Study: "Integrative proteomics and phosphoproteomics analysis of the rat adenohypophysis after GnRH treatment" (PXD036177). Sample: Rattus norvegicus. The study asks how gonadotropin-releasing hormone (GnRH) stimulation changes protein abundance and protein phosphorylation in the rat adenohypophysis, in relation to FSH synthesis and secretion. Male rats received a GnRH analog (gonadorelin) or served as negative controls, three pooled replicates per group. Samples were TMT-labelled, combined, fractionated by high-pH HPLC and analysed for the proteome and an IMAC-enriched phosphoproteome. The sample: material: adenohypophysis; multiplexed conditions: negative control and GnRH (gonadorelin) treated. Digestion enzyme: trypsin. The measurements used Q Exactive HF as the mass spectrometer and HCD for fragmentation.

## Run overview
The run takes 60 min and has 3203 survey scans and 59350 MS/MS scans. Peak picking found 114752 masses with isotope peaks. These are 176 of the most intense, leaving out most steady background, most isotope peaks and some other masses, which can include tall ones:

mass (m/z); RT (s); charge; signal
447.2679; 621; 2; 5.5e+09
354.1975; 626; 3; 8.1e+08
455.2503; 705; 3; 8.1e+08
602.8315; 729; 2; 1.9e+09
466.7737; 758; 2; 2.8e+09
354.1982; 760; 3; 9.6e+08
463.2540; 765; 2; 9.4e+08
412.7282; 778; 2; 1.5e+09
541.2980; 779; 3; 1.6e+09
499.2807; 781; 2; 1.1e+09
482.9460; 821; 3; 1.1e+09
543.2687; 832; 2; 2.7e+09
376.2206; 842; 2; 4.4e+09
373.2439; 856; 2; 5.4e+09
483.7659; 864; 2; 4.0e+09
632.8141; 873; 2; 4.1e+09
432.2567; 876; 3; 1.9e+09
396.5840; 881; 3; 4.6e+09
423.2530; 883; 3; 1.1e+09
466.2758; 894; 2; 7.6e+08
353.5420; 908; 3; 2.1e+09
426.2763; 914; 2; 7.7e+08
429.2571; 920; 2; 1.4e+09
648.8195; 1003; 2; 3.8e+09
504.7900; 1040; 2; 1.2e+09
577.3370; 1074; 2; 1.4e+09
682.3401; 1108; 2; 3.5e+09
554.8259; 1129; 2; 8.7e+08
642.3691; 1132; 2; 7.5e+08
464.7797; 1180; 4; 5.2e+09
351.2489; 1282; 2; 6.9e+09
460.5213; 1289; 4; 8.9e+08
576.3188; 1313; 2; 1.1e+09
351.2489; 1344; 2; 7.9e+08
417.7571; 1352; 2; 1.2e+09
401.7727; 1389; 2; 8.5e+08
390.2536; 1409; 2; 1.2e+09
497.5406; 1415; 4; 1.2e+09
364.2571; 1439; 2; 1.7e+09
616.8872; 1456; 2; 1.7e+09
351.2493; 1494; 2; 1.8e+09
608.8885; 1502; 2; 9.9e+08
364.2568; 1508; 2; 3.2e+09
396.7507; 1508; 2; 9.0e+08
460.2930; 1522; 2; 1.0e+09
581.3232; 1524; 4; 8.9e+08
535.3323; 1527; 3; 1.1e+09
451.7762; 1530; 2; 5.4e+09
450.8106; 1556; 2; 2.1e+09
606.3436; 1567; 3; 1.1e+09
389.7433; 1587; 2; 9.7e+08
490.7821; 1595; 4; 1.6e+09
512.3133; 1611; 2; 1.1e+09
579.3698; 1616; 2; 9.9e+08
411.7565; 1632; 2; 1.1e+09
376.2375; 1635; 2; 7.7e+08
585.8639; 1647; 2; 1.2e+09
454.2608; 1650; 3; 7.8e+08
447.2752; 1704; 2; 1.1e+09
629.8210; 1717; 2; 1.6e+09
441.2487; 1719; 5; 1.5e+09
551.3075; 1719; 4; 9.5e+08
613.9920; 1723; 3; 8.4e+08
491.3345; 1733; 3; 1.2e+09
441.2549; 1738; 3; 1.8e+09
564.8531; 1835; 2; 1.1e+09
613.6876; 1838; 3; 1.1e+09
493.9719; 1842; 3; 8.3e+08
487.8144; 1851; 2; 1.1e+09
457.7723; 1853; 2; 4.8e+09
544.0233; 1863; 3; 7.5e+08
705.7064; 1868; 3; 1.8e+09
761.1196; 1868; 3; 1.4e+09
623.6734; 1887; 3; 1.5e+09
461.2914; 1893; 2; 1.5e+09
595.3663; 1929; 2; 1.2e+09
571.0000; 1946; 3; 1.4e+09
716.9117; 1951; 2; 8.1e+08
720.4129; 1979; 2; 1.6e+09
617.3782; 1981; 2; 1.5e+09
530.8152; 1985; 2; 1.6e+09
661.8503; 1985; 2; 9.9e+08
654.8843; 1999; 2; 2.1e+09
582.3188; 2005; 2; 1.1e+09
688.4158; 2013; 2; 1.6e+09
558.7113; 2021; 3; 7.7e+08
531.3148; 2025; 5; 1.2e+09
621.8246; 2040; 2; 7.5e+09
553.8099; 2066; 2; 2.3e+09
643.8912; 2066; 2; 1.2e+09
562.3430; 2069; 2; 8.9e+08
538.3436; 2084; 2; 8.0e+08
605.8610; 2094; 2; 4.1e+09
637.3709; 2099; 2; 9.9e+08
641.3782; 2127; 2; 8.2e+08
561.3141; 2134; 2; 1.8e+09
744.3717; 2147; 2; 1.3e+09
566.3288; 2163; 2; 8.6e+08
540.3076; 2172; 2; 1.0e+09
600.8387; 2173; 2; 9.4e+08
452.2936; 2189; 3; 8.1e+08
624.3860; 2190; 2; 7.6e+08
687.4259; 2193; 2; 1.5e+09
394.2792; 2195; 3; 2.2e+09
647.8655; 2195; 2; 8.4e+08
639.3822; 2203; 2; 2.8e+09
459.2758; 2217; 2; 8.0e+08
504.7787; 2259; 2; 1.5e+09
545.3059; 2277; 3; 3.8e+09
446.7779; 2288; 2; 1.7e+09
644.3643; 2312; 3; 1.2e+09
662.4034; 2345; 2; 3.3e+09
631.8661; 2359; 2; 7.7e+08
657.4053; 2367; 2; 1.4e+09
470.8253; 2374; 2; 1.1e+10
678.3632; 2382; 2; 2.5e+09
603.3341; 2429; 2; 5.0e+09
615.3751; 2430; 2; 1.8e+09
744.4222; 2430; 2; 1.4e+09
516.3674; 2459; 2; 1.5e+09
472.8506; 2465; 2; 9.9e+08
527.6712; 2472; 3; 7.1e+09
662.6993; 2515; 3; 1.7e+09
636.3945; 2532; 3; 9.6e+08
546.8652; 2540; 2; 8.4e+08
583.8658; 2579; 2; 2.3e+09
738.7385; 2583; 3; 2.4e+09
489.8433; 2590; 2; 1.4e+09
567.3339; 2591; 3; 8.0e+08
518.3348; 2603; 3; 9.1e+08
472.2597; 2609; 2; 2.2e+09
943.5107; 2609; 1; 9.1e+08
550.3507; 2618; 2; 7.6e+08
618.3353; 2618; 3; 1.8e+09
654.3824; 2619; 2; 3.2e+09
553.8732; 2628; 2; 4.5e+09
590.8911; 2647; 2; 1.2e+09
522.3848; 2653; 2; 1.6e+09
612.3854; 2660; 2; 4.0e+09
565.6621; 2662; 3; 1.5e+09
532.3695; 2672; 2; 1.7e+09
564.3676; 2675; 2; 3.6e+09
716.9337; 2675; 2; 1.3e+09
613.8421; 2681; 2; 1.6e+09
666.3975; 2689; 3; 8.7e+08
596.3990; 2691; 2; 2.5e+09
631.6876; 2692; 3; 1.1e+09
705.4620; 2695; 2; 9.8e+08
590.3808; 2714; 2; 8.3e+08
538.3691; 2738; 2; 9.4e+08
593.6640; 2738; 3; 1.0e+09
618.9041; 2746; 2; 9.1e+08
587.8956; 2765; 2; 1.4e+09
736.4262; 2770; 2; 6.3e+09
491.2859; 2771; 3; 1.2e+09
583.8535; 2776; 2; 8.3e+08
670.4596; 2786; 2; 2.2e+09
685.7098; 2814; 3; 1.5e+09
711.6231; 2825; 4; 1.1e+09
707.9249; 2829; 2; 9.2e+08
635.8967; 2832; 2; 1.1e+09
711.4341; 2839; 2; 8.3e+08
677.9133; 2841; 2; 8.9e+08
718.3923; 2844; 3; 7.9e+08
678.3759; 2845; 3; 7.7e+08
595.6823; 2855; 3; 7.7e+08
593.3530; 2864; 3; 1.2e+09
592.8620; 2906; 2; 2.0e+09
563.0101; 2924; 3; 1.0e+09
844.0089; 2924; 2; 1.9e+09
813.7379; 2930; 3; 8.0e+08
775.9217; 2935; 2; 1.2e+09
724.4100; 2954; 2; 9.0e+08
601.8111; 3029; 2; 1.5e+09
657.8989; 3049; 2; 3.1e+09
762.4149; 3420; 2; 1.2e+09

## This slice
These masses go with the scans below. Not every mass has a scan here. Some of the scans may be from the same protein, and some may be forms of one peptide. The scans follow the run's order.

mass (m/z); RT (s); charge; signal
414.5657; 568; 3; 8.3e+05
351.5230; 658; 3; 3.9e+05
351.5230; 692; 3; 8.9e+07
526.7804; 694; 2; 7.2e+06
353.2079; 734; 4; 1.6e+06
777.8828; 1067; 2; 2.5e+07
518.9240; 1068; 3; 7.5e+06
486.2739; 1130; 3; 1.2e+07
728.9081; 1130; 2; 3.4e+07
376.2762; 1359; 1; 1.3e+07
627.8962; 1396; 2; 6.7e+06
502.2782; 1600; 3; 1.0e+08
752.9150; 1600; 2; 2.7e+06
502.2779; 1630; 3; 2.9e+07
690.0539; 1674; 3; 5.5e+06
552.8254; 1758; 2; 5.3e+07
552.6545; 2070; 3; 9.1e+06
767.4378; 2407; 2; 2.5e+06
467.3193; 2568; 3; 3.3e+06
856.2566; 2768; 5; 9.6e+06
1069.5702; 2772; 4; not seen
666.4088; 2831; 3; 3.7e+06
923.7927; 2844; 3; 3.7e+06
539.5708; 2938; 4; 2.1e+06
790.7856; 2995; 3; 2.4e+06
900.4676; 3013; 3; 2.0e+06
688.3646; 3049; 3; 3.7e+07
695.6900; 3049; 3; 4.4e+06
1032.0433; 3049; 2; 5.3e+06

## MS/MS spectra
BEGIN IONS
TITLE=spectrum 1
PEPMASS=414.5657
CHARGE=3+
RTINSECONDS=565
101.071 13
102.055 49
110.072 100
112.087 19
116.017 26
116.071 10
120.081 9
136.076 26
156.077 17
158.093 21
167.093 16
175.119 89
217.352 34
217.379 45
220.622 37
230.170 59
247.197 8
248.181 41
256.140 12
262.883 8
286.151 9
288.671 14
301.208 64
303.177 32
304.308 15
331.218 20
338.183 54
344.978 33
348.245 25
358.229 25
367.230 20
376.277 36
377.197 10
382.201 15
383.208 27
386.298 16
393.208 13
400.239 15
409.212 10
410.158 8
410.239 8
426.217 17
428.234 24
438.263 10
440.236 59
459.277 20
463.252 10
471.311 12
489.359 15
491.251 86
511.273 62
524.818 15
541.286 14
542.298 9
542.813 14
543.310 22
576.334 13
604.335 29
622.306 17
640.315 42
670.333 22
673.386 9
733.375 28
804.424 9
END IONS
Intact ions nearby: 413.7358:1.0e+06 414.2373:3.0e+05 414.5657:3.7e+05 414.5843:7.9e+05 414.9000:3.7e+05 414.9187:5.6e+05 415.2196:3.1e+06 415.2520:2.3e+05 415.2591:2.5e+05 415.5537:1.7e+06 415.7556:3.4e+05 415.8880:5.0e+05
Ions assigned: 101.07 = imm. Q, 102.06 = imm. E, 110.07 = imm. H, 112.09 = imm. R-17, 158.09 = y1-17, 175.12 = y1, 220.62 = y3(2+), 230.17 = tag ion, 286.15 = y2-17, 303.18 = y2, 331.22 = b1, 383.21 = y6-18(2+), 440.24 = y3, 459.28 = b2, 670.33 = y5
Hits:
1) (+229.16)-TQLTEHQR: 0.98

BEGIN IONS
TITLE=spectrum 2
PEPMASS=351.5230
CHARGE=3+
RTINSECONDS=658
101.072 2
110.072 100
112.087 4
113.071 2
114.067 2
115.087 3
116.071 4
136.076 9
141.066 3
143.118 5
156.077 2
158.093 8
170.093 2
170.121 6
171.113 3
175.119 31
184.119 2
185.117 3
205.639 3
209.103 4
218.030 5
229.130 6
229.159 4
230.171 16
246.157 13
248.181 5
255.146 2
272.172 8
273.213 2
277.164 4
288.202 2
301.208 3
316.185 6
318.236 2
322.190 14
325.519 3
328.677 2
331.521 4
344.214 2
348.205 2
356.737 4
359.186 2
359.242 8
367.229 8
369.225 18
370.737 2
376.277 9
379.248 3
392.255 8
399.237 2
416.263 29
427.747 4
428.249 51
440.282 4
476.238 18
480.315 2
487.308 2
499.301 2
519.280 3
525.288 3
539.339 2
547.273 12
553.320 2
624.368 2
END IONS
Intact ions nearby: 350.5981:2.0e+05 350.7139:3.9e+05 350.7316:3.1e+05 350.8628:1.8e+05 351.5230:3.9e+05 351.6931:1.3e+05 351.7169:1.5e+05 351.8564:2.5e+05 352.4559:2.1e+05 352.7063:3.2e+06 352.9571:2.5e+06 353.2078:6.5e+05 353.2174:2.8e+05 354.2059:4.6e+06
Ions assigned: 110.07 = imm. H, 112.09 = imm. R-17, 158.09 = y1-17, 175.12 = y1, 185.12 = y3(2+), 209.10 = internal-AH, 230.17 = tag ion, 255.15 = y2-17, 272.17 = y2, 369.23 = y3, 476.24 = b2, 519.28 = a3, 547.27 = b3
Hits:
1) (+229.16)-MDAHPPR: 0.98

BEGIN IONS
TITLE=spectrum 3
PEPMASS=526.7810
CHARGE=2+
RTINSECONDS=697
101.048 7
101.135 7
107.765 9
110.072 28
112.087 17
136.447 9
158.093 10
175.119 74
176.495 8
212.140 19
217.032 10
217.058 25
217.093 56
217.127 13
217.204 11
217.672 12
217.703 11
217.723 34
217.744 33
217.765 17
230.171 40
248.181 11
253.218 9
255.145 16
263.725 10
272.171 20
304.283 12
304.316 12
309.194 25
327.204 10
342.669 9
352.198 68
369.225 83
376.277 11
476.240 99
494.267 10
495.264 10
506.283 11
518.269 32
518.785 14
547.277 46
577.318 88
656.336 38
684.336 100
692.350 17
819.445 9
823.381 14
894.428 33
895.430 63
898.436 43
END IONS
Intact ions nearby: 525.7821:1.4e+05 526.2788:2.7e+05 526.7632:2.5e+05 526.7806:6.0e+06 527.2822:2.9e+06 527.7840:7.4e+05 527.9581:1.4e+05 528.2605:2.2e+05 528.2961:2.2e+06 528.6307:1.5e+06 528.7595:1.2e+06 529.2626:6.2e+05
Same neutral mass as scan 2, in a different charge state. The peaks in common include scan 2's b2, b3, y1, y2 and y3.
Ions assigned: 110.07 = imm. H, 112.09 = imm. R-17, 158.09 = y1-17, 175.12 = y1, 230.17 = tag ion, 255.15 = y2-17, 272.17 = y2, 342.67 = b4(2+), 352.20 = y3-17, 369.23 = y3, 476.24 = b2, 506.28 = y4, 518.27 = prec-17(2+), 547.28 = b3, 577.32 = y5, 656.34 = a4, 684.34 = b4, 692.35 = y6
Hits:
1) (+229.16)-MDAHPPR: 0.99

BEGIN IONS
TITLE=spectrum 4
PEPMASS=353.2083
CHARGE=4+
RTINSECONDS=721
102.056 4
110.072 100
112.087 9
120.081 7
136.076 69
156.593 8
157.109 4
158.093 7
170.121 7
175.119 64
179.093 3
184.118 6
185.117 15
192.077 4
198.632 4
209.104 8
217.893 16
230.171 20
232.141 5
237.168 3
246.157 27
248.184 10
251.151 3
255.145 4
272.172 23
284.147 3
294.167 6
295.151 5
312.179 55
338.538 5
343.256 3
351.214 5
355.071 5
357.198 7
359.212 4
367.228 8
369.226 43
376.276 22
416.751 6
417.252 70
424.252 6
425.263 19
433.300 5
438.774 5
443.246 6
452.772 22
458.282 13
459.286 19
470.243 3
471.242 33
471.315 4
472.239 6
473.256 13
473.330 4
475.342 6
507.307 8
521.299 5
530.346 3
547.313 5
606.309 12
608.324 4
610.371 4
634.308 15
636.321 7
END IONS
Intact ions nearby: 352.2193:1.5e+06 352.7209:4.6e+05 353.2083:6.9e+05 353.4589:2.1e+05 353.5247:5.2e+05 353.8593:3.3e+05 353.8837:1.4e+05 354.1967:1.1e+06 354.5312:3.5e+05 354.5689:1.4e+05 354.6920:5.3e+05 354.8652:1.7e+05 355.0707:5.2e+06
Compared with scan 3, the neutral mass is about 357.26 Da heavier. The peaks in common include scan 3's y1, y2 and y3. Shifted by that mass, divided by the ion's charge: scan 3's b4(2+) to 521.30 (b5(2+) here).
Ions assigned: 110.07 = imm. H, 112.09 = imm. R-17, 157.11 = y1-18, 158.09 = y1-17, 175.12 = y1, 185.12 = y3(2+), 230.17 = tag ion, 255.15 = y2-17, 272.17 = y2, 351.21 = y3-18, 369.23 = y3, 417.25 = b3(2+), 452.77 = b4(2+), 521.30 = b5(2+)
Hits:
1) (+229.16)-K(+229.16)MDAHPPR: 0.98

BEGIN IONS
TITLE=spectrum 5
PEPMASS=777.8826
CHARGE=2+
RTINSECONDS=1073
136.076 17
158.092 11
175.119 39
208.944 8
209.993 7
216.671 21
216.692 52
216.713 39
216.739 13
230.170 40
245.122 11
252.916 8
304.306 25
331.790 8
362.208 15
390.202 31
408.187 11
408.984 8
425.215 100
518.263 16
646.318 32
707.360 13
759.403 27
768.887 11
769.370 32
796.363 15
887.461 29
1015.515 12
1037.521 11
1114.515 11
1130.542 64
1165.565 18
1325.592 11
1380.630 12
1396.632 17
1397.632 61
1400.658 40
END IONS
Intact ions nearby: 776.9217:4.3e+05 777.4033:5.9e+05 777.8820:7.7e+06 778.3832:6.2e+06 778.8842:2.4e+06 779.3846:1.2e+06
Ions assigned: 136.08 = imm. Y, 158.09 = y1-17, 175.12 = y1, 230.17 = tag ion, 245.12 = y2-17, 362.21 = a1, 390.20 = b1, 408.19 = y3-17, 425.22 = y3, 518.26 = b2, 646.32 = b3, 759.40 = b4, 768.89 = prec-18(2+), 769.37 = prec-17(2+), 796.36 = y6, 887.46 = b5, 1015.52 = b6, 1037.52 = y8, 1130.54 = b7, 1165.57 = y9, 1380.63 = b9
Hits:
1) (+229.16)-C(+57.02)QQLQQDYSR: 0.99

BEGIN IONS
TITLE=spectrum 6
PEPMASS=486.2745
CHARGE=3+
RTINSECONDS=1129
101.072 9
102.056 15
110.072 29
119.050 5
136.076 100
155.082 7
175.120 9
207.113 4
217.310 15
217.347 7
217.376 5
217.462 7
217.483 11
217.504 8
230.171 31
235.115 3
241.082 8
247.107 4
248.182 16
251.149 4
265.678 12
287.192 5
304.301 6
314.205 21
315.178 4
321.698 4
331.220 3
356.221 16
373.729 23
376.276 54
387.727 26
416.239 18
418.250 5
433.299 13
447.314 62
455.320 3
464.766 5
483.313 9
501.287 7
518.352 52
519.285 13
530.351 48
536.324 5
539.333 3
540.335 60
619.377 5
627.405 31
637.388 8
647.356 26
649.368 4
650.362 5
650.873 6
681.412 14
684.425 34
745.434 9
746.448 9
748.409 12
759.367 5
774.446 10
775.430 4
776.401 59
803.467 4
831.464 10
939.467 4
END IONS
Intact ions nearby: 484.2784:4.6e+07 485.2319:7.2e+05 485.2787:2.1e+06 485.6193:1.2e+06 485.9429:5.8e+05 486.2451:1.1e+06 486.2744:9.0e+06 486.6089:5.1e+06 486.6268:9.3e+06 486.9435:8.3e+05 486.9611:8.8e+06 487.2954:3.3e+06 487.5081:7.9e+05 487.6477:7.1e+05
Ions assigned: 101.07 = imm. Q, 102.06 = imm. E, 136.08 = imm. Y, 230.17 = tag ion, 331.22 = b1, 376.28 = y1, 418.25 = b2, 447.31 = y2, 501.29 = b3-18, 518.35 = y3, 647.36 = b4, 681.41 = y4, 748.41 = a5, 759.37 = b5-17, 776.40 = b5, 939.47 = b6
Hits:
1) (+229.16)-TSTQEYAAK(+229.16): 0.99
Probable second peptide in the scan: (+229.16)-GPVGPHGPPGK(+229.16) [z=3] - 433.30 = y2, 483.31 = b3, 530.35 = y3, 540.34 = b4, 627.41 = y4, 637.39 = b5, 684.43 = y5, 774.45 = b6, 831.46 = b7

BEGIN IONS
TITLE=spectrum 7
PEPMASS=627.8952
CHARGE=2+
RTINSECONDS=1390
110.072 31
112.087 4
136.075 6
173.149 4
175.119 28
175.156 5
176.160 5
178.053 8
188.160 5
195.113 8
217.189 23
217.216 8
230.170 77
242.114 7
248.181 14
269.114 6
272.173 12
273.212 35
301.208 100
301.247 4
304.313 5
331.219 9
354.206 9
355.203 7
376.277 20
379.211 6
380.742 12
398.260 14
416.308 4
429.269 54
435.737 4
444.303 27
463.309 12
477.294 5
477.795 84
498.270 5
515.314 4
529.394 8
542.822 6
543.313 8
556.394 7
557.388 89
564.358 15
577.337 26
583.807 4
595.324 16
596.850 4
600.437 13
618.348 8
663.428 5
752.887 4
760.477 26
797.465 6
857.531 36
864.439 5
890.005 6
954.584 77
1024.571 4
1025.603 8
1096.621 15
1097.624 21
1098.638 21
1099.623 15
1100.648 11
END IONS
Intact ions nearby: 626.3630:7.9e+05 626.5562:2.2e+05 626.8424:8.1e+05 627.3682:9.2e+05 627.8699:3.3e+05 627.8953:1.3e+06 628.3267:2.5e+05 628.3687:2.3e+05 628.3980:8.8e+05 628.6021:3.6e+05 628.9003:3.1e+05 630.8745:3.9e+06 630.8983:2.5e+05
Ions assigned: 195.11 = internal-PP, 230.17 = tag ion, 273.21 = a1, 301.21 = b1, 376.28 = y1, 380.74 = y5(2+), 398.26 = b2, 429.27 = y6(2+), 463.31 = y2, 477.80 = y7(2+), 564.36 = y3, 663.43 = y4, 760.48 = y5, 857.53 = y6, 954.58 = y7
Hits:
1) (+229.16)-APPPVTSK(+229.16): 0.99

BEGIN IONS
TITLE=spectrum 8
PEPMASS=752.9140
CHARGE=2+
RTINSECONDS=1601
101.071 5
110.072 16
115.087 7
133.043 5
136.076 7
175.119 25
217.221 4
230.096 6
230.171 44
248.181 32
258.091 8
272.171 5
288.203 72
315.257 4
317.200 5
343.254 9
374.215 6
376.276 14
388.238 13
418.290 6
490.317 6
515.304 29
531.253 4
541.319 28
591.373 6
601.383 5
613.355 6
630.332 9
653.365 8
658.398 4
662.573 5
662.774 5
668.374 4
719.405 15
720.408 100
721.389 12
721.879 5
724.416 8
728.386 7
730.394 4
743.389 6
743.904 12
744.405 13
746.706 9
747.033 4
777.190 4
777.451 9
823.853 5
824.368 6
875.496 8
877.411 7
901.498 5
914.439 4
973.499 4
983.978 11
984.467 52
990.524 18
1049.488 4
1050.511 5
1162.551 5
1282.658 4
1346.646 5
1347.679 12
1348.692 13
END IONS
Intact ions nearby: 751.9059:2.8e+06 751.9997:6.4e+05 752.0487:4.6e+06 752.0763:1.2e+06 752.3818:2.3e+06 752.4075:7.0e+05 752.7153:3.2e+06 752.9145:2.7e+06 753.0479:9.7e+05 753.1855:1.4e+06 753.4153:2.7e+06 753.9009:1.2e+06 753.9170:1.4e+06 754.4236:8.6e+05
Ions assigned: 110.07 = imm. H, 230.17 = tag ion, 315.26 = a1, 343.25 = b1, 376.28 = y1, 490.32 = y2, 515.30 = b3, 591.37 = y3, 630.33 = b4, 743.90 = prec-18(2+), 744.41 = prec-17(2+), 875.50 = y5, 973.50 = y6-17, 990.52 = y6
Hits:
1) (+229.16)-LGN(+0.98)DFHTNK(+229.16): 0.99

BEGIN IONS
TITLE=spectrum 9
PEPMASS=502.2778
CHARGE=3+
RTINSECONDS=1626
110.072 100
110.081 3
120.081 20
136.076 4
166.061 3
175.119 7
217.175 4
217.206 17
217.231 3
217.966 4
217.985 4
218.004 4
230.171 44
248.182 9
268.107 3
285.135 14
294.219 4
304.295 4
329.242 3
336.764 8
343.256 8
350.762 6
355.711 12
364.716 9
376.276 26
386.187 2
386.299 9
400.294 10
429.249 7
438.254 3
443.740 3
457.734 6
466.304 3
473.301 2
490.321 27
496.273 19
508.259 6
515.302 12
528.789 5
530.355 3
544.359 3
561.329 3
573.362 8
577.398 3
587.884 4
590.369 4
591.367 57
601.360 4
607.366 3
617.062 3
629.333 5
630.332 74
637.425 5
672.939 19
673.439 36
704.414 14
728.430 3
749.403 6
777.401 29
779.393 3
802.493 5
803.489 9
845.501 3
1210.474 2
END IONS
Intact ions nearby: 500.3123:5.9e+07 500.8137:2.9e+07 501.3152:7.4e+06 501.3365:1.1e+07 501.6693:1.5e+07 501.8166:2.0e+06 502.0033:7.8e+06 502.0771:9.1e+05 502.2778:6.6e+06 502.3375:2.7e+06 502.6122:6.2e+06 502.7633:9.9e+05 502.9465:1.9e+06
Same neutral mass as scan 8, at another charge and at about the same time. Shared peaks include that scan's b1, b3, b4, y1, y2 and y3.
Ions assigned: 110.07 = imm. H, 120.08 = imm. F, 230.17 = tag ion, 285.14 = internal-FH, 343.26 = b1, 355.71 = y4-18(2+), 364.72 = y4(2+), 376.28 = y1, 386.19 = internal-FHT, 429.25 = y5-18(2+), 438.25 = y5(2+), 457.73 = b6(2+), 473.30 = y2-17, 490.32 = y2, 496.27 = prec-18(3+), 508.26 = b7(2+), 515.30 = b3, 573.36 = y3-18, 591.37 = y3, 630.33 = b4, 728.43 = y4, 749.40 = a5, 777.40 = b5
Hits:
1) (+229.16)-LGN(+0.98)DFHTNK(+229.16): 0.95

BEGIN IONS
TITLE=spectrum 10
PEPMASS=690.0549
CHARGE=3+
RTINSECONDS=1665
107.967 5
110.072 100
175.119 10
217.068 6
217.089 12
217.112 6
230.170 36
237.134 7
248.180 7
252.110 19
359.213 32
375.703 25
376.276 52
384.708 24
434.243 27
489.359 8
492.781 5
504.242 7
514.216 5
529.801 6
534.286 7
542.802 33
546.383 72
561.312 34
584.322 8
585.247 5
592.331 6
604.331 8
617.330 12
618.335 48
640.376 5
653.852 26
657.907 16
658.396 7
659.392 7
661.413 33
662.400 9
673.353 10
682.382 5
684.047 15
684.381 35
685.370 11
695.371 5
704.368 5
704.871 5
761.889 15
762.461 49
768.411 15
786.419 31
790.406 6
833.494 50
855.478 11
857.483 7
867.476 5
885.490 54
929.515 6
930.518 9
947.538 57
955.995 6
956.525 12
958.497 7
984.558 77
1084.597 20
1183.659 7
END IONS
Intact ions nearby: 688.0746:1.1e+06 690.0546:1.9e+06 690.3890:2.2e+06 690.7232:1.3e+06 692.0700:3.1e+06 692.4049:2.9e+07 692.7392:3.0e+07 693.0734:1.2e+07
Ions assigned: 110.07 = imm. H, 230.17 = tag ion, 237.13 = internal-VH, 252.11 = internal-HN, 359.21 = b1, 376.28 = y1, 489.36 = y2, 534.29 = y8-17(2+), 542.80 = y8(2+), 546.38 = y3, 561.31 = b8(2+), 584.32 = b3, 592.33 = y9(2+), 618.34 = b9(2+), 653.85 = b10(2+), 661.41 = y4, 684.05 = prec-18(3+), 684.38 = prec-17(3+), 685.37 = b4, 695.37 = b11-18(2+), 761.89 = b12(2+), 762.46 = y5, 768.41 = b5-18, 786.42 = b5, 790.41 = b13(2+), 833.49 = y6, 855.48 = y14(2+), 867.48 = b6-18, 885.49 = b6, 930.52 = y7-17, 947.54 = y7, 984.56 = b7, 1084.60 = y8, 1183.66 = y9
Hits:
1) (+229.16)-EPQTTVVHNATDGIK(+229.16): 0.99

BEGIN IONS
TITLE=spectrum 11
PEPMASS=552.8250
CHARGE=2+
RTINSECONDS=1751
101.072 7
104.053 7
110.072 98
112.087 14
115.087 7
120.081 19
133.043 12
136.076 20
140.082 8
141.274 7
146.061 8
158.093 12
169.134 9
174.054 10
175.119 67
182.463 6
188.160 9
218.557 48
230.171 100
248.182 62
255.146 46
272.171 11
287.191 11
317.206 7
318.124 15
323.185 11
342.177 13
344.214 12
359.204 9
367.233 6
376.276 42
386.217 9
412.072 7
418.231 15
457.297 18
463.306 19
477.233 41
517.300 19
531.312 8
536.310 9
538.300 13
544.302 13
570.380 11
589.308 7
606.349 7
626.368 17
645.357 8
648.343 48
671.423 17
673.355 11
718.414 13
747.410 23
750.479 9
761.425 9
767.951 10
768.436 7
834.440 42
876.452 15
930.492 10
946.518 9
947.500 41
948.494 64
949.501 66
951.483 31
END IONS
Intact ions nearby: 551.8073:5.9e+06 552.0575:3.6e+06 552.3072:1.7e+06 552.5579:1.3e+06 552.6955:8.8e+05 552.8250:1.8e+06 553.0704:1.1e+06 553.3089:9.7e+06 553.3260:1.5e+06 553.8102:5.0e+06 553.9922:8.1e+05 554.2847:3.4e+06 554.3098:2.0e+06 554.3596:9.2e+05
Ions assigned: 112.09 = imm. R-17, 133.04 = imm. C(cam), 158.09 = y1-17, 175.12 = y1, 230.17 = tag ion, 318.12 = y2-17, 344.21 = b1, 457.30 = b2, 544.30 = prec-17(2+), 570.38 = b3, 648.34 = y5, 671.42 = b4, 761.43 = y6
Hits:
1) (+229.16)-NLITVC(+57.02)R: 0.40
2) another sequence or form: 0.60
Probable second peptide in the scan: (+229.16)-GMVMVSPR [z=2] - 272.17 = y2, 359.20 = y3, 418.23 = b2, 517.30 = b3, 589.31 = y5, 747.41 = b5, 834.44 = b6

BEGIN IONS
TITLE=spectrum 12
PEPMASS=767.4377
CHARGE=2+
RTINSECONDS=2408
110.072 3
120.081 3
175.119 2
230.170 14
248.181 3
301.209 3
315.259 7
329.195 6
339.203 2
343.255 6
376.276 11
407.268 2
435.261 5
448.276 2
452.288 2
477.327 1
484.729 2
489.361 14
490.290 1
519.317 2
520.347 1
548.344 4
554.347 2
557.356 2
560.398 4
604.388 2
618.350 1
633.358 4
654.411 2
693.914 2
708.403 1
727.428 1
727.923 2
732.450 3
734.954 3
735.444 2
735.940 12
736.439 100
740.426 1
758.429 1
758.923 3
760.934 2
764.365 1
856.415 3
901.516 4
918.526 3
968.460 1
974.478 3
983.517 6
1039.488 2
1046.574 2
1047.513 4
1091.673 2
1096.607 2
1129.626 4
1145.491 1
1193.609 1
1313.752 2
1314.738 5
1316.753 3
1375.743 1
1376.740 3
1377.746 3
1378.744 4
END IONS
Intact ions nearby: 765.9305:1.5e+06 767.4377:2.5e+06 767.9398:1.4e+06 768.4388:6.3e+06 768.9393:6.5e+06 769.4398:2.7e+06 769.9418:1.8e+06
Ions assigned: 120.08 = imm. F, 230.17 = tag ion, 301.21 = b1, 376.28 = y1, 448.28 = b2, 489.36 = y2, 519.32 = b3, 560.40 = y3, 633.36 = b4, 758.43 = prec-18(2+), 758.92 = prec-17(2+), 901.52 = y6, 974.48 = b7
Hits:
1) (+229.16)-AFANPEDALK(+229.16): 0.99

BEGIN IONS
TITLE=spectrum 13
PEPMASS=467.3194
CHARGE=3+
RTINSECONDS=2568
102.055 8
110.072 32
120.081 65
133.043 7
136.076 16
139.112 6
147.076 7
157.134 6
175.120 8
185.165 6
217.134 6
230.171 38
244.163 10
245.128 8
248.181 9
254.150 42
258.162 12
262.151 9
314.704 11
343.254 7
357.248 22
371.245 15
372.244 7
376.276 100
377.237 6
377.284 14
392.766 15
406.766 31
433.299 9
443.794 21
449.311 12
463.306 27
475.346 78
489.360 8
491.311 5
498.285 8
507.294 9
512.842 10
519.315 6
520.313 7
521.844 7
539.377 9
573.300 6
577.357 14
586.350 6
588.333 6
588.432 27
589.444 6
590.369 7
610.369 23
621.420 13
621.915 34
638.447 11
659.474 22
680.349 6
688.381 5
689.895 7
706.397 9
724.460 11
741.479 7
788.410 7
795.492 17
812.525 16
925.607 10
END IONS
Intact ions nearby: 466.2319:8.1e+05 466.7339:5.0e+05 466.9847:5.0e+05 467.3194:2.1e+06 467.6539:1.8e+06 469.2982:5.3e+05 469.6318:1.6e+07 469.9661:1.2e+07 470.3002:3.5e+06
Ions assigned: 102.06 = imm. E, 230.17 = tag ion, 258.16 = b2(2+), 314.70 = b3(2+), 371.25 = b4(2+), 376.28 = y1, 406.77 = b5(2+), 463.31 = b6(2+), 475.35 = y2, 498.29 = b2-17, 512.84 = b7(2+), 588.43 = y3, 659.47 = y4, 724.46 = b4-17, 741.48 = b4, 795.49 = b5-17, 812.53 = b5, 925.61 = b6
Hits:
1) (+229.16)-RELLALVK(+229.16): 0.99

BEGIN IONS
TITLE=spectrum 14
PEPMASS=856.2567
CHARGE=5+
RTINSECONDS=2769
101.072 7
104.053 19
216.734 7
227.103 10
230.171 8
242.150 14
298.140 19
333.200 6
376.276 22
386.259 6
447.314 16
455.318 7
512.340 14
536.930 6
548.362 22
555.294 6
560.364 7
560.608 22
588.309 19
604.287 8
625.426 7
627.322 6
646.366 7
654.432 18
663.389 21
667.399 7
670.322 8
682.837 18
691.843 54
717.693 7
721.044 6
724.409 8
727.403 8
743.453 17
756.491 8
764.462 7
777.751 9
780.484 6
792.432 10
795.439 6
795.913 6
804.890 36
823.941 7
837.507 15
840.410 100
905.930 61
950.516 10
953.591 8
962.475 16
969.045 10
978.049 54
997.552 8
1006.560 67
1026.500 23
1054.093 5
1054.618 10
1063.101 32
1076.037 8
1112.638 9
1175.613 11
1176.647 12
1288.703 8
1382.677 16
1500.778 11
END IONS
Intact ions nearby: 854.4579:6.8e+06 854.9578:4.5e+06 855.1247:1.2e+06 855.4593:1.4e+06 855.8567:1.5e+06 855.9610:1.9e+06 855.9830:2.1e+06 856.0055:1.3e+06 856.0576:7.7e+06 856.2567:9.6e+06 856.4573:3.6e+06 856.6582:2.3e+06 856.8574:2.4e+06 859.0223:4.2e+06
Ions assigned: 101.07 = imm. Q, 104.05 = imm. M, 227.10 = internal-EP, 230.17 = tag ion, 242.15 = internal-LQ, 298.14 = internal-PEA, 333.20 = b4(2+), 376.28 = y1, 447.31 = y2, 455.32 = internal-PK(+229.16), 512.34 = internal-GPK(+229.16), 548.36 = y3, 555.29 = b8(2+), 588.31 = y9(2+), 625.43 = internal-LGPK(+229.16), 627.32 = b10(2+), 646.37 = y4-17, 663.39 = y4, 667.40 = internal-PK(+229.16)PD, 670.32 = internal-PEAMLQ, 682.84 = b11-18(2+), 691.84 = b11(2+), 764.46 = b5, 780.48 = internal-PK(+229.16)PDL, 792.43 = y5, 804.89 = b13(2+), 840.41 = b14(2+), 905.93 = b15(2+), 962.48 = b16(2+), 969.05 = y14-18(2+), 978.05 = y14(2+), 997.55 = y15-18(2+), 1006.56 = y15(2+), 1026.50 = b17(2+), 1054.09 = y16-18(2+), 1063.10 = y16(2+), 1076.04 = b18(2+), 1112.64 = y17(2+), 1175.61 = y9, 1288.70 = y10, 1382.68 = b11, 1500.78 = y12
Hits:
1) (+229.16)-AQVHVSEEGSEPEAMLQVLGPK(+229.16)PDLPQGTEDTAK(+229.16) as its M+2 isotope: 0.99

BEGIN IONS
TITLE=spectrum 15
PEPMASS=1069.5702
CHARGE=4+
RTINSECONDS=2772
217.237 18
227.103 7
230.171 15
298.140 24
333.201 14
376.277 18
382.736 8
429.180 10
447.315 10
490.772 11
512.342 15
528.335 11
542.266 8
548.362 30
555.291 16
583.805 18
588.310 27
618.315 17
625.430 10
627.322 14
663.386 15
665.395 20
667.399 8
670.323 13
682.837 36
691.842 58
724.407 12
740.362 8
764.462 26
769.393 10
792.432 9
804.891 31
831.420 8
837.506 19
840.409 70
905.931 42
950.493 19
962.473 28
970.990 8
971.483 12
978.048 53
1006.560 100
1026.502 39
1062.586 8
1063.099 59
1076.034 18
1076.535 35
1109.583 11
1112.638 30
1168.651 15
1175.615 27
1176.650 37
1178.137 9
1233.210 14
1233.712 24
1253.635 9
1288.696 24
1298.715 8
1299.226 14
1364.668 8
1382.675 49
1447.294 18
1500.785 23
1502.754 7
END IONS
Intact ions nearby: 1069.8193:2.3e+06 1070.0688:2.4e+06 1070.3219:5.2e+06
Ions assigned: 227.10 = internal-EP, 230.17 = tag ion, 298.14 = internal-PEA, 333.20 = b4(2+), 376.28 = y1, 382.74 = b5(2+), 429.18 = internal-PEAM, 447.32 = y2, 490.77 = b7(2+), 512.34 = internal-GPK(+229.16), 528.34 = b3, 542.27 = internal-PEAML, 548.36 = y3, 555.29 = b8(2+), 583.81 = b9(2+), 588.31 = y9(2+), 618.32 = b10-18(2+), 627.32 = b10(2+), 663.39 = y4, 665.40 = b4, 667.40 = internal-PK(+229.16)PD, 670.32 = internal-PEAMLQ, 682.84 = b11-18(2+), 691.84 = b11(2+), 740.36 = b12(2+), 764.46 = b5, 792.43 = y5, 804.89 = b13(2+), 840.41 = b14(2+), 905.93 = b15(2+), 950.49 = y7, 962.47 = b16(2+), 978.05 = y14(2+), 1006.56 = y15(2+), 1026.50 = b17(2+), 1063.10 = y16(2+), 1076.03 = b18(2+), 1076.54 = b18(2+) iso1, 1109.58 = b8, 1112.64 = y17(2+), 1175.62 = y9, 1233.21 = y19(2+), 1233.71 = y19(2+) iso1, 1253.64 = b10, 1288.70 = y10, 1364.67 = b11-18, 1382.68 = b11, 1447.29 = y23(2+), 1500.79 = y12
Hits:
1) (+229.16)-AQVHVSEEGSEPEAMLQVLGPK(+229.16)PDLPQGTEDTAK(+229.16): 0.99

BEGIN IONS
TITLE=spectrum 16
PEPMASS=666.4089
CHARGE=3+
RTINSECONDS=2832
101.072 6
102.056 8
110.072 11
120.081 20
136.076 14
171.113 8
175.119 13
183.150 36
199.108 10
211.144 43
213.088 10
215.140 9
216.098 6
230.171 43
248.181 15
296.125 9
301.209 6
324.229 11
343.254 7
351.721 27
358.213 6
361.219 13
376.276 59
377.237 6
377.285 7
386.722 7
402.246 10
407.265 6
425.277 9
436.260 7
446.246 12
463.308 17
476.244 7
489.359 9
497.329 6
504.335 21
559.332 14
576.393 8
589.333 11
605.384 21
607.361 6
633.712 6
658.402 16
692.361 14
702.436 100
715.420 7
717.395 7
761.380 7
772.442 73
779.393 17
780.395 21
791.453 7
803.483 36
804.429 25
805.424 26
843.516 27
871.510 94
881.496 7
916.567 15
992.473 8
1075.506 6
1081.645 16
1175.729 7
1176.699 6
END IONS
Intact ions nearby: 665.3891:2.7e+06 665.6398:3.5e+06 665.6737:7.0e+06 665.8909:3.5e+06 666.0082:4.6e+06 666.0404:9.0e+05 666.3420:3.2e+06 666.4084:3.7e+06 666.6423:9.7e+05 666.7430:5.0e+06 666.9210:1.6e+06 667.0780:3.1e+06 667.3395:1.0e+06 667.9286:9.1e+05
Ions assigned: 101.07 = imm. Q, 171.11 = internal-TP-28, 183.15 = internal-PI-28, 199.11 = internal-TP, 211.14 = internal-PI, 215.14 = internal-IT, 230.17 = tag ion, 324.23 = internal-PII, 351.72 = y4(2+), 376.28 = y1, 402.25 = y5(2+), 425.28 = internal-PIIT, 446.25 = b2, 504.34 = y2, 559.33 = b3, 605.38 = y3, 658.40 = b4, 702.44 = y4, 715.42 = b5, 772.44 = b6, 803.48 = y5, 843.52 = a7, 871.51 = b7, 916.57 = y6, 1081.65 = b9
Hits:
1) (+229.16)-TDIVGGVPIITPTQK(+229.16): 0.99
Probable second peptide in the scan: (+229.16)-FWESPDTVSQLDSVR [z=3] - 175.12 = y1, 361.22 = y3, 476.24 = y4, 589.33 = y5, 692.36 = b3, 717.40 = y6, 779.39 = b4, 804.43 = y7

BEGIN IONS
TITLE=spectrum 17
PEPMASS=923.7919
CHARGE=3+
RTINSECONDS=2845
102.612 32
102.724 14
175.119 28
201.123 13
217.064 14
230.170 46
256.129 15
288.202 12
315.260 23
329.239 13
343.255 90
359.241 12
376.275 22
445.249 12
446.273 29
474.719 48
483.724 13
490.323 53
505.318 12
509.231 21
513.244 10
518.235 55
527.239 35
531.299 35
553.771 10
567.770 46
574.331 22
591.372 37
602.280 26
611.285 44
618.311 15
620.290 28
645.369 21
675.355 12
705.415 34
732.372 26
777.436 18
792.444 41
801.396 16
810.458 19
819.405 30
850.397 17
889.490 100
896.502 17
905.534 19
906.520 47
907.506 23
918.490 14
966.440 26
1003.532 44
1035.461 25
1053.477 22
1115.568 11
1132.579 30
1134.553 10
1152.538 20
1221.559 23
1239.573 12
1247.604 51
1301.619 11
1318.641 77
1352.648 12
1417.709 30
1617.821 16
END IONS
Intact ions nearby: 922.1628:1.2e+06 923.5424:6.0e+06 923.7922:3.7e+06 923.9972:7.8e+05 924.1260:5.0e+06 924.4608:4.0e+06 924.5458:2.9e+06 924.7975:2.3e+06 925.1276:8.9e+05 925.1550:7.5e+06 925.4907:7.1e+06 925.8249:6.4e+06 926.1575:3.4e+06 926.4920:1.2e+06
Ions assigned: 175.12 = y1, 201.12 = internal-SL, 230.17 = tag ion, 288.20 = y2, 329.24 = b1, 359.24 = y3, 445.25 = y8(2+), 446.27 = y4, 531.30 = b3, 574.33 = y5, 645.37 = y6, 675.36 = b5, 732.37 = b6, 792.44 = y7, 801.40 = b7-18, 819.41 = b7, 889.49 = y8, 966.44 = b8, 1003.53 = y9, 1035.46 = b9-18, 1053.48 = b9, 1132.58 = y10, 1152.54 = b10, 1221.56 = b11-18, 1239.57 = b11, 1247.60 = y11, 1301.62 = y12-17, 1318.64 = y12, 1352.65 = b12, 1417.71 = y13, 1617.82 = y15
Hits:
1) (+229.16)-VSN(+0.98)SGGSM(+15.99)SVSLVADENPFAQSALR: 0.98

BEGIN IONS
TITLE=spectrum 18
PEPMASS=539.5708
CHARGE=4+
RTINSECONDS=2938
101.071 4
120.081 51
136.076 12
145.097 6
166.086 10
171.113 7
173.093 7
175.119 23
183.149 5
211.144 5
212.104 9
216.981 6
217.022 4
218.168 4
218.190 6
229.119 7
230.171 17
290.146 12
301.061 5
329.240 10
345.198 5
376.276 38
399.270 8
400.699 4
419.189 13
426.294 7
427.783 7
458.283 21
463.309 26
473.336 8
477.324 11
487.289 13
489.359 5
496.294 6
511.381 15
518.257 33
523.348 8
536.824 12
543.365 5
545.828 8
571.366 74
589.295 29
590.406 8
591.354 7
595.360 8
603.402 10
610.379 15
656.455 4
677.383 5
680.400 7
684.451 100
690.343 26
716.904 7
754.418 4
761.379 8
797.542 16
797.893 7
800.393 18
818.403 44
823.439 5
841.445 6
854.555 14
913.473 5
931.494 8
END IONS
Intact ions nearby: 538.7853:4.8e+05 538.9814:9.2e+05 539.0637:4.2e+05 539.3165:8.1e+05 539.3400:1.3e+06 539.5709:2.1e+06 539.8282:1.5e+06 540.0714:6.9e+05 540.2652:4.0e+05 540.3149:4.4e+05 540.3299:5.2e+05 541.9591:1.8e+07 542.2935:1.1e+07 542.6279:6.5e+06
Ions assigned: 120.08 = imm. F, 230.17 = tag ion, 376.28 = y1, 463.31 = y2, 487.29 = b7-18(2+), 496.29 = b7(2+), 536.82 = b8-18(2+), 545.83 = b8(2+), 595.36 = b9(2+), 610.38 = y3, 680.40 = b4, 716.90 = b12(2+)
Hits:
1) (+229.16)-ELHAPLTVVADGLFSK(+229.16): 0.99
Probable second peptide in the scan: (+229.16)-DLILLGATAVEDR [z=3] - 175.12 = y1, 290.15 = y2, 419.19 = y3, 458.28 = b2, 518.26 = y4, 571.37 = b3, 589.30 = y5, 684.45 = b4, 690.34 = y6, 761.38 = y7, 818.40 = y8, 854.56 = b6

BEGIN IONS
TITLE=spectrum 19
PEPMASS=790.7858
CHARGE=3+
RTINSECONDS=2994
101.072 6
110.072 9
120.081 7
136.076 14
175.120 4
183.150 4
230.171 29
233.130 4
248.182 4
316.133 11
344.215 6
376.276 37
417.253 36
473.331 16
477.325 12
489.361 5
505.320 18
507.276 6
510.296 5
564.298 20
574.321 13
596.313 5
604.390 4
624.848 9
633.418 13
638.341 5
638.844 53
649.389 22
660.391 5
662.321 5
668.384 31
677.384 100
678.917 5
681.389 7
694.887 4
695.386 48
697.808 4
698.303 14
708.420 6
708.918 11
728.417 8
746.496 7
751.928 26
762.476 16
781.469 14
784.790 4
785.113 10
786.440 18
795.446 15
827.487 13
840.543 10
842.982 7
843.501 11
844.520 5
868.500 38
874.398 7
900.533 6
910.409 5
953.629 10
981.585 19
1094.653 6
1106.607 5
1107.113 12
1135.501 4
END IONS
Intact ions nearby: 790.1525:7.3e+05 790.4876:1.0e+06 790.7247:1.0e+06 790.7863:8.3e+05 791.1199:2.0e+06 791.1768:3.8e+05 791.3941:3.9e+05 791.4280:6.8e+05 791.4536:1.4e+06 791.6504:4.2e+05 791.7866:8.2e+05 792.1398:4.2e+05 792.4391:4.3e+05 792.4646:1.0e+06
Ions assigned: 101.07 = imm. Q, 136.08 = imm. Y, 230.17 = tag ion, 376.28 = y1, 417.25 = b3(2+), 505.32 = y2, 510.30 = b4(2+), 574.32 = b5(2+), 638.84 = b6(2+), 668.38 = y3, 695.39 = b7(2+), 751.93 = b8(2+), 781.47 = y4, 785.11 = prec-17(3+), 786.44 = b9-18(2+), 795.45 = b9(2+), 842.98 = b10-18(2+), 868.50 = y5, 981.59 = y6
Hits:
1) (+229.16)-MK(+229.16)DWQEIISLYEK(+229.16): 0.99

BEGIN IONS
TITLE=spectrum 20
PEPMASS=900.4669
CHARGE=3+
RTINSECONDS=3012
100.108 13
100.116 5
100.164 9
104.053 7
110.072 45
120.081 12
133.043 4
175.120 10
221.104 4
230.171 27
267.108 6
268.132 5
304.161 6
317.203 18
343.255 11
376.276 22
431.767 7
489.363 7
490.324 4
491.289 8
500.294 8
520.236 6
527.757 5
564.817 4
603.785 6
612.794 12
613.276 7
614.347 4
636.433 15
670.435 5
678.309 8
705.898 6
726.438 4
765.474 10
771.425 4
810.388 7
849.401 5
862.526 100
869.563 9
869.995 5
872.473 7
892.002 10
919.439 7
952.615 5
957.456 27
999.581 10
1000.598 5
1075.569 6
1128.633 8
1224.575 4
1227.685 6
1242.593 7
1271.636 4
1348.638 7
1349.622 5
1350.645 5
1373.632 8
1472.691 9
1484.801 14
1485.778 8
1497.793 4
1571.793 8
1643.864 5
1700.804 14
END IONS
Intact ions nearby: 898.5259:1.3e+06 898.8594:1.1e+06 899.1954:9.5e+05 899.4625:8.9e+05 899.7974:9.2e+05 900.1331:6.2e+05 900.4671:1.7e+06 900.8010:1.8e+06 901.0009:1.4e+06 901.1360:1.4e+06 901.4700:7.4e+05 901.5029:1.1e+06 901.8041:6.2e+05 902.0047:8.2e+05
Ions assigned: 104.05 = imm. M, 110.07 = imm. H, 120.08 = imm. F, 133.04 = imm. C(cam), 230.17 = tag ion, 267.11 = internal-EH, 343.26 = b1, 376.28 = y1, 431.77 = y5(2+), 489.36 = y2, 490.32 = b2, 491.29 = y6-18(2+), 500.29 = y6(2+), 564.82 = y7(2+), 614.35 = y8(2+), 636.43 = y3, 765.47 = y4, 771.43 = y11-17(2+), 810.39 = b4, 862.53 = y5, 919.44 = b13(2+), 957.46 = b5, 999.58 = y6, 1128.63 = y7, 1224.58 = b8-18, 1227.69 = y8, 1242.59 = b8, 1373.63 = b9, 1472.69 = b10, 1571.79 = b11, 1700.80 = b12
Hits:
1) (+229.16)-LFC(+57.02)C(+57.02)FPSTMVVEHPEFLK(+229.16): 0.99

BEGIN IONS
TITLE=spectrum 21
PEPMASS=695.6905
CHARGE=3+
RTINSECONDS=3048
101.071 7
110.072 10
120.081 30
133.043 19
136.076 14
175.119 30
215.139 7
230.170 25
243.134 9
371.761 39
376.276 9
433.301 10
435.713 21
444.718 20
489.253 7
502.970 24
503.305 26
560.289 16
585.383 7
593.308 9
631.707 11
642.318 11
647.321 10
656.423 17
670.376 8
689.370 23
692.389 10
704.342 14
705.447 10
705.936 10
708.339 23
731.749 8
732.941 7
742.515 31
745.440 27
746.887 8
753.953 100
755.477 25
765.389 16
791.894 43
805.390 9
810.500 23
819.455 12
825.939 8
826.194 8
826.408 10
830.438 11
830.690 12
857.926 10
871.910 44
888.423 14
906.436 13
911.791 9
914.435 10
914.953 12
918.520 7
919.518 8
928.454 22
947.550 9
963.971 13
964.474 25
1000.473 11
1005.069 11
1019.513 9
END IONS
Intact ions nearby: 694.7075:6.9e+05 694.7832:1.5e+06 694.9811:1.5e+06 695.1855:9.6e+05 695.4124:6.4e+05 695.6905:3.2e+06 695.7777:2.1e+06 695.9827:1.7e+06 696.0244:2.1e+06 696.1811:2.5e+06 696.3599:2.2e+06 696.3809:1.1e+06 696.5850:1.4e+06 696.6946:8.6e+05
Ions assigned: no assignments
Hits: no peptide assigned

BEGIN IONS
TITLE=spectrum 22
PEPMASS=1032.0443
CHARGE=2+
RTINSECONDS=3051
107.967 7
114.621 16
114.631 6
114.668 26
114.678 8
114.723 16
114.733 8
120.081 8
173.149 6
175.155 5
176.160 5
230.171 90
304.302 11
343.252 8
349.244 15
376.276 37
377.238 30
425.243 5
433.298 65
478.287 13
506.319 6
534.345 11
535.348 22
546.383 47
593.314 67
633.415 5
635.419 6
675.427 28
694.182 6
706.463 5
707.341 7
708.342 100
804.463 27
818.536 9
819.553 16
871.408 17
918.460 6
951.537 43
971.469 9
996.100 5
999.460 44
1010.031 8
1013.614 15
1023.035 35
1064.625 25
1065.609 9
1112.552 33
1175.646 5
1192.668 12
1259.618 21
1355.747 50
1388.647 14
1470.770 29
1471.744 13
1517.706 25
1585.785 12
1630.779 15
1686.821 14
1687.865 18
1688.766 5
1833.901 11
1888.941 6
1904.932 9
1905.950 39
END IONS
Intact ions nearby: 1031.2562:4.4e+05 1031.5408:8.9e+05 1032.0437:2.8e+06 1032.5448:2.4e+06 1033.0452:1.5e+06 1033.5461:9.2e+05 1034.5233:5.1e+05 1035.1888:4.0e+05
Ions assigned: 120.08 = imm. F, 230.17 = tag ion, 349.24 = a1, 376.28 = y1, 377.24 = b1, 433.30 = y2, 478.29 = b2, 546.38 = y3, 593.31 = b3, 675.43 = y4, 708.34 = b4, 804.46 = y5, 871.41 = b5, 951.54 = y6, 971.47 = a6, 999.46 = b6, 1023.04 = prec-18(2+), 1064.63 = y7, 1112.55 = b7, 1175.65 = y8-17, 1192.67 = y8, 1259.62 = b8, 1355.75 = y9, 1388.65 = b9, 1470.77 = y10, 1517.71 = b10, 1585.79 = y11, 1630.78 = b11, 1686.82 = y12
Hits:
1) (+229.16)-FTDDYQLFEELGK(+229.16): 0.99

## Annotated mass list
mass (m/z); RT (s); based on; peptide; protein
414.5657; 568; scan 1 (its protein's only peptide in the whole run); (+229.16)-TQLTEHQR; Zfp90 (rests on one peptide)
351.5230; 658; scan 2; (+229.16)-MDAHPPR; Gsn
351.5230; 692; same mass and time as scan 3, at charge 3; (+229.16)-MDAHPPR; Gsn
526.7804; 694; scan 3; (+229.16)-MDAHPPR; Gsn
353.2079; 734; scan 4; (+229.16)-K(+229.16)MDAHPPR; Gsn
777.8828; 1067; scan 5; (+229.16)-C(+57.02)QQLQQDYSR; Cdk5rap3
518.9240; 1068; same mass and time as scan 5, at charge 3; (+229.16)-C(+57.02)QQLQQDYSR; Cdk5rap3
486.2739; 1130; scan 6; (+229.16)-TSTQEYAAK(+229.16); Camk2g
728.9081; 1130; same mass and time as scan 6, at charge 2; (+229.16)-TSTQEYAAK(+229.16); Camk2g
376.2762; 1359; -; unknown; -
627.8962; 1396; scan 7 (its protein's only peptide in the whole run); (+229.16)-APPPVTSK(+229.16); Exoc8 (rests on one peptide)
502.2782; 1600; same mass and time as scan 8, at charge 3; (+229.16)-LGN(+0.98)DFHTNK(+229.16); Rps17
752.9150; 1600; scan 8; (+229.16)-LGN(+0.98)DFHTNK(+229.16); Rps17
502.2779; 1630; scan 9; (+229.16)-LGN(+0.98)DFHTNK(+229.16); Rps17
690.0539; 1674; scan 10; (+229.16)-EPQTTVVHNATDGIK(+229.16); Camk2g
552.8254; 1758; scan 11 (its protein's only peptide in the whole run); (+229.16)-NLITVC(+57.02)R (only a guess); Rundc3b, if the peptide is right (rests on one peptide)
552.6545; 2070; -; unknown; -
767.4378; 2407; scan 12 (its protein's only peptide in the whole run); (+229.16)-AFANPEDALK(+229.16); Ptges (rests on one peptide)
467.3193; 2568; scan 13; (+229.16)-RELLALVK(+229.16); Cdk5rap3
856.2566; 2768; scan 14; (+229.16)-AQVHVSEEGSEPEAMLQVLGPK(+229.16)PDLPQGTEDTAK(+229.16) as its M+2 isotope; Gsn
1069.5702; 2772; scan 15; (+229.16)-AQVHVSEEGSEPEAMLQVLGPK(+229.16)PDLPQGTEDTAK(+229.16); Gsn
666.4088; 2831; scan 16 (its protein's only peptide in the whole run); (+229.16)-TDIVGGVPIITPTQK(+229.16); Plekha1 (rests on one peptide)
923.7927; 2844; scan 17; (+229.16)-VSN(+0.98)SGGSM(+15.99)SVSLVADENPFAQSALR; Gsn
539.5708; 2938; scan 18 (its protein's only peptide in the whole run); (+229.16)-ELHAPLTVVADGLFSK(+229.16); Sqle (rests on one peptide)
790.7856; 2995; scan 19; (+229.16)-MK(+229.16)DWQEIISLYEK(+229.16); Cdk5rap3
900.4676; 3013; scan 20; (+229.16)-LFC(+57.02)C(+57.02)FPSTMVVEHPEFLK(+229.16); a variant or close relative of Gsn
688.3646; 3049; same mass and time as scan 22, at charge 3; (+229.16)-FTDDYQLFEELGK(+229.16); Camk2g
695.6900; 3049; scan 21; unknown; -
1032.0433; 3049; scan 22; (+229.16)-FTDDYQLFEELGK(+229.16); Camk2g

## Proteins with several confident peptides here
- Scans 2, 3, 4, 14, 15, 17 and 20: 5 peptides of Gelsolin (Gsn, Q68FP1) or of its close relatives.
- Scans 5, 13 and 19: 3 peptides of CDK5 regulatory subunit-associated protein 3 (Cdk5rap3, Q9JLH7). These scans cover residues 94-106, 136-145 and 177-184 of its 504 residues.
- Scans 6, 10 and 22: 3 peptides of Calcium/calmodulin-dependent protein kinase type II subunit gamma (Camk2g, P11730). These scans cover residues 10-22, 35-43 and 363-377 of its 527 residues.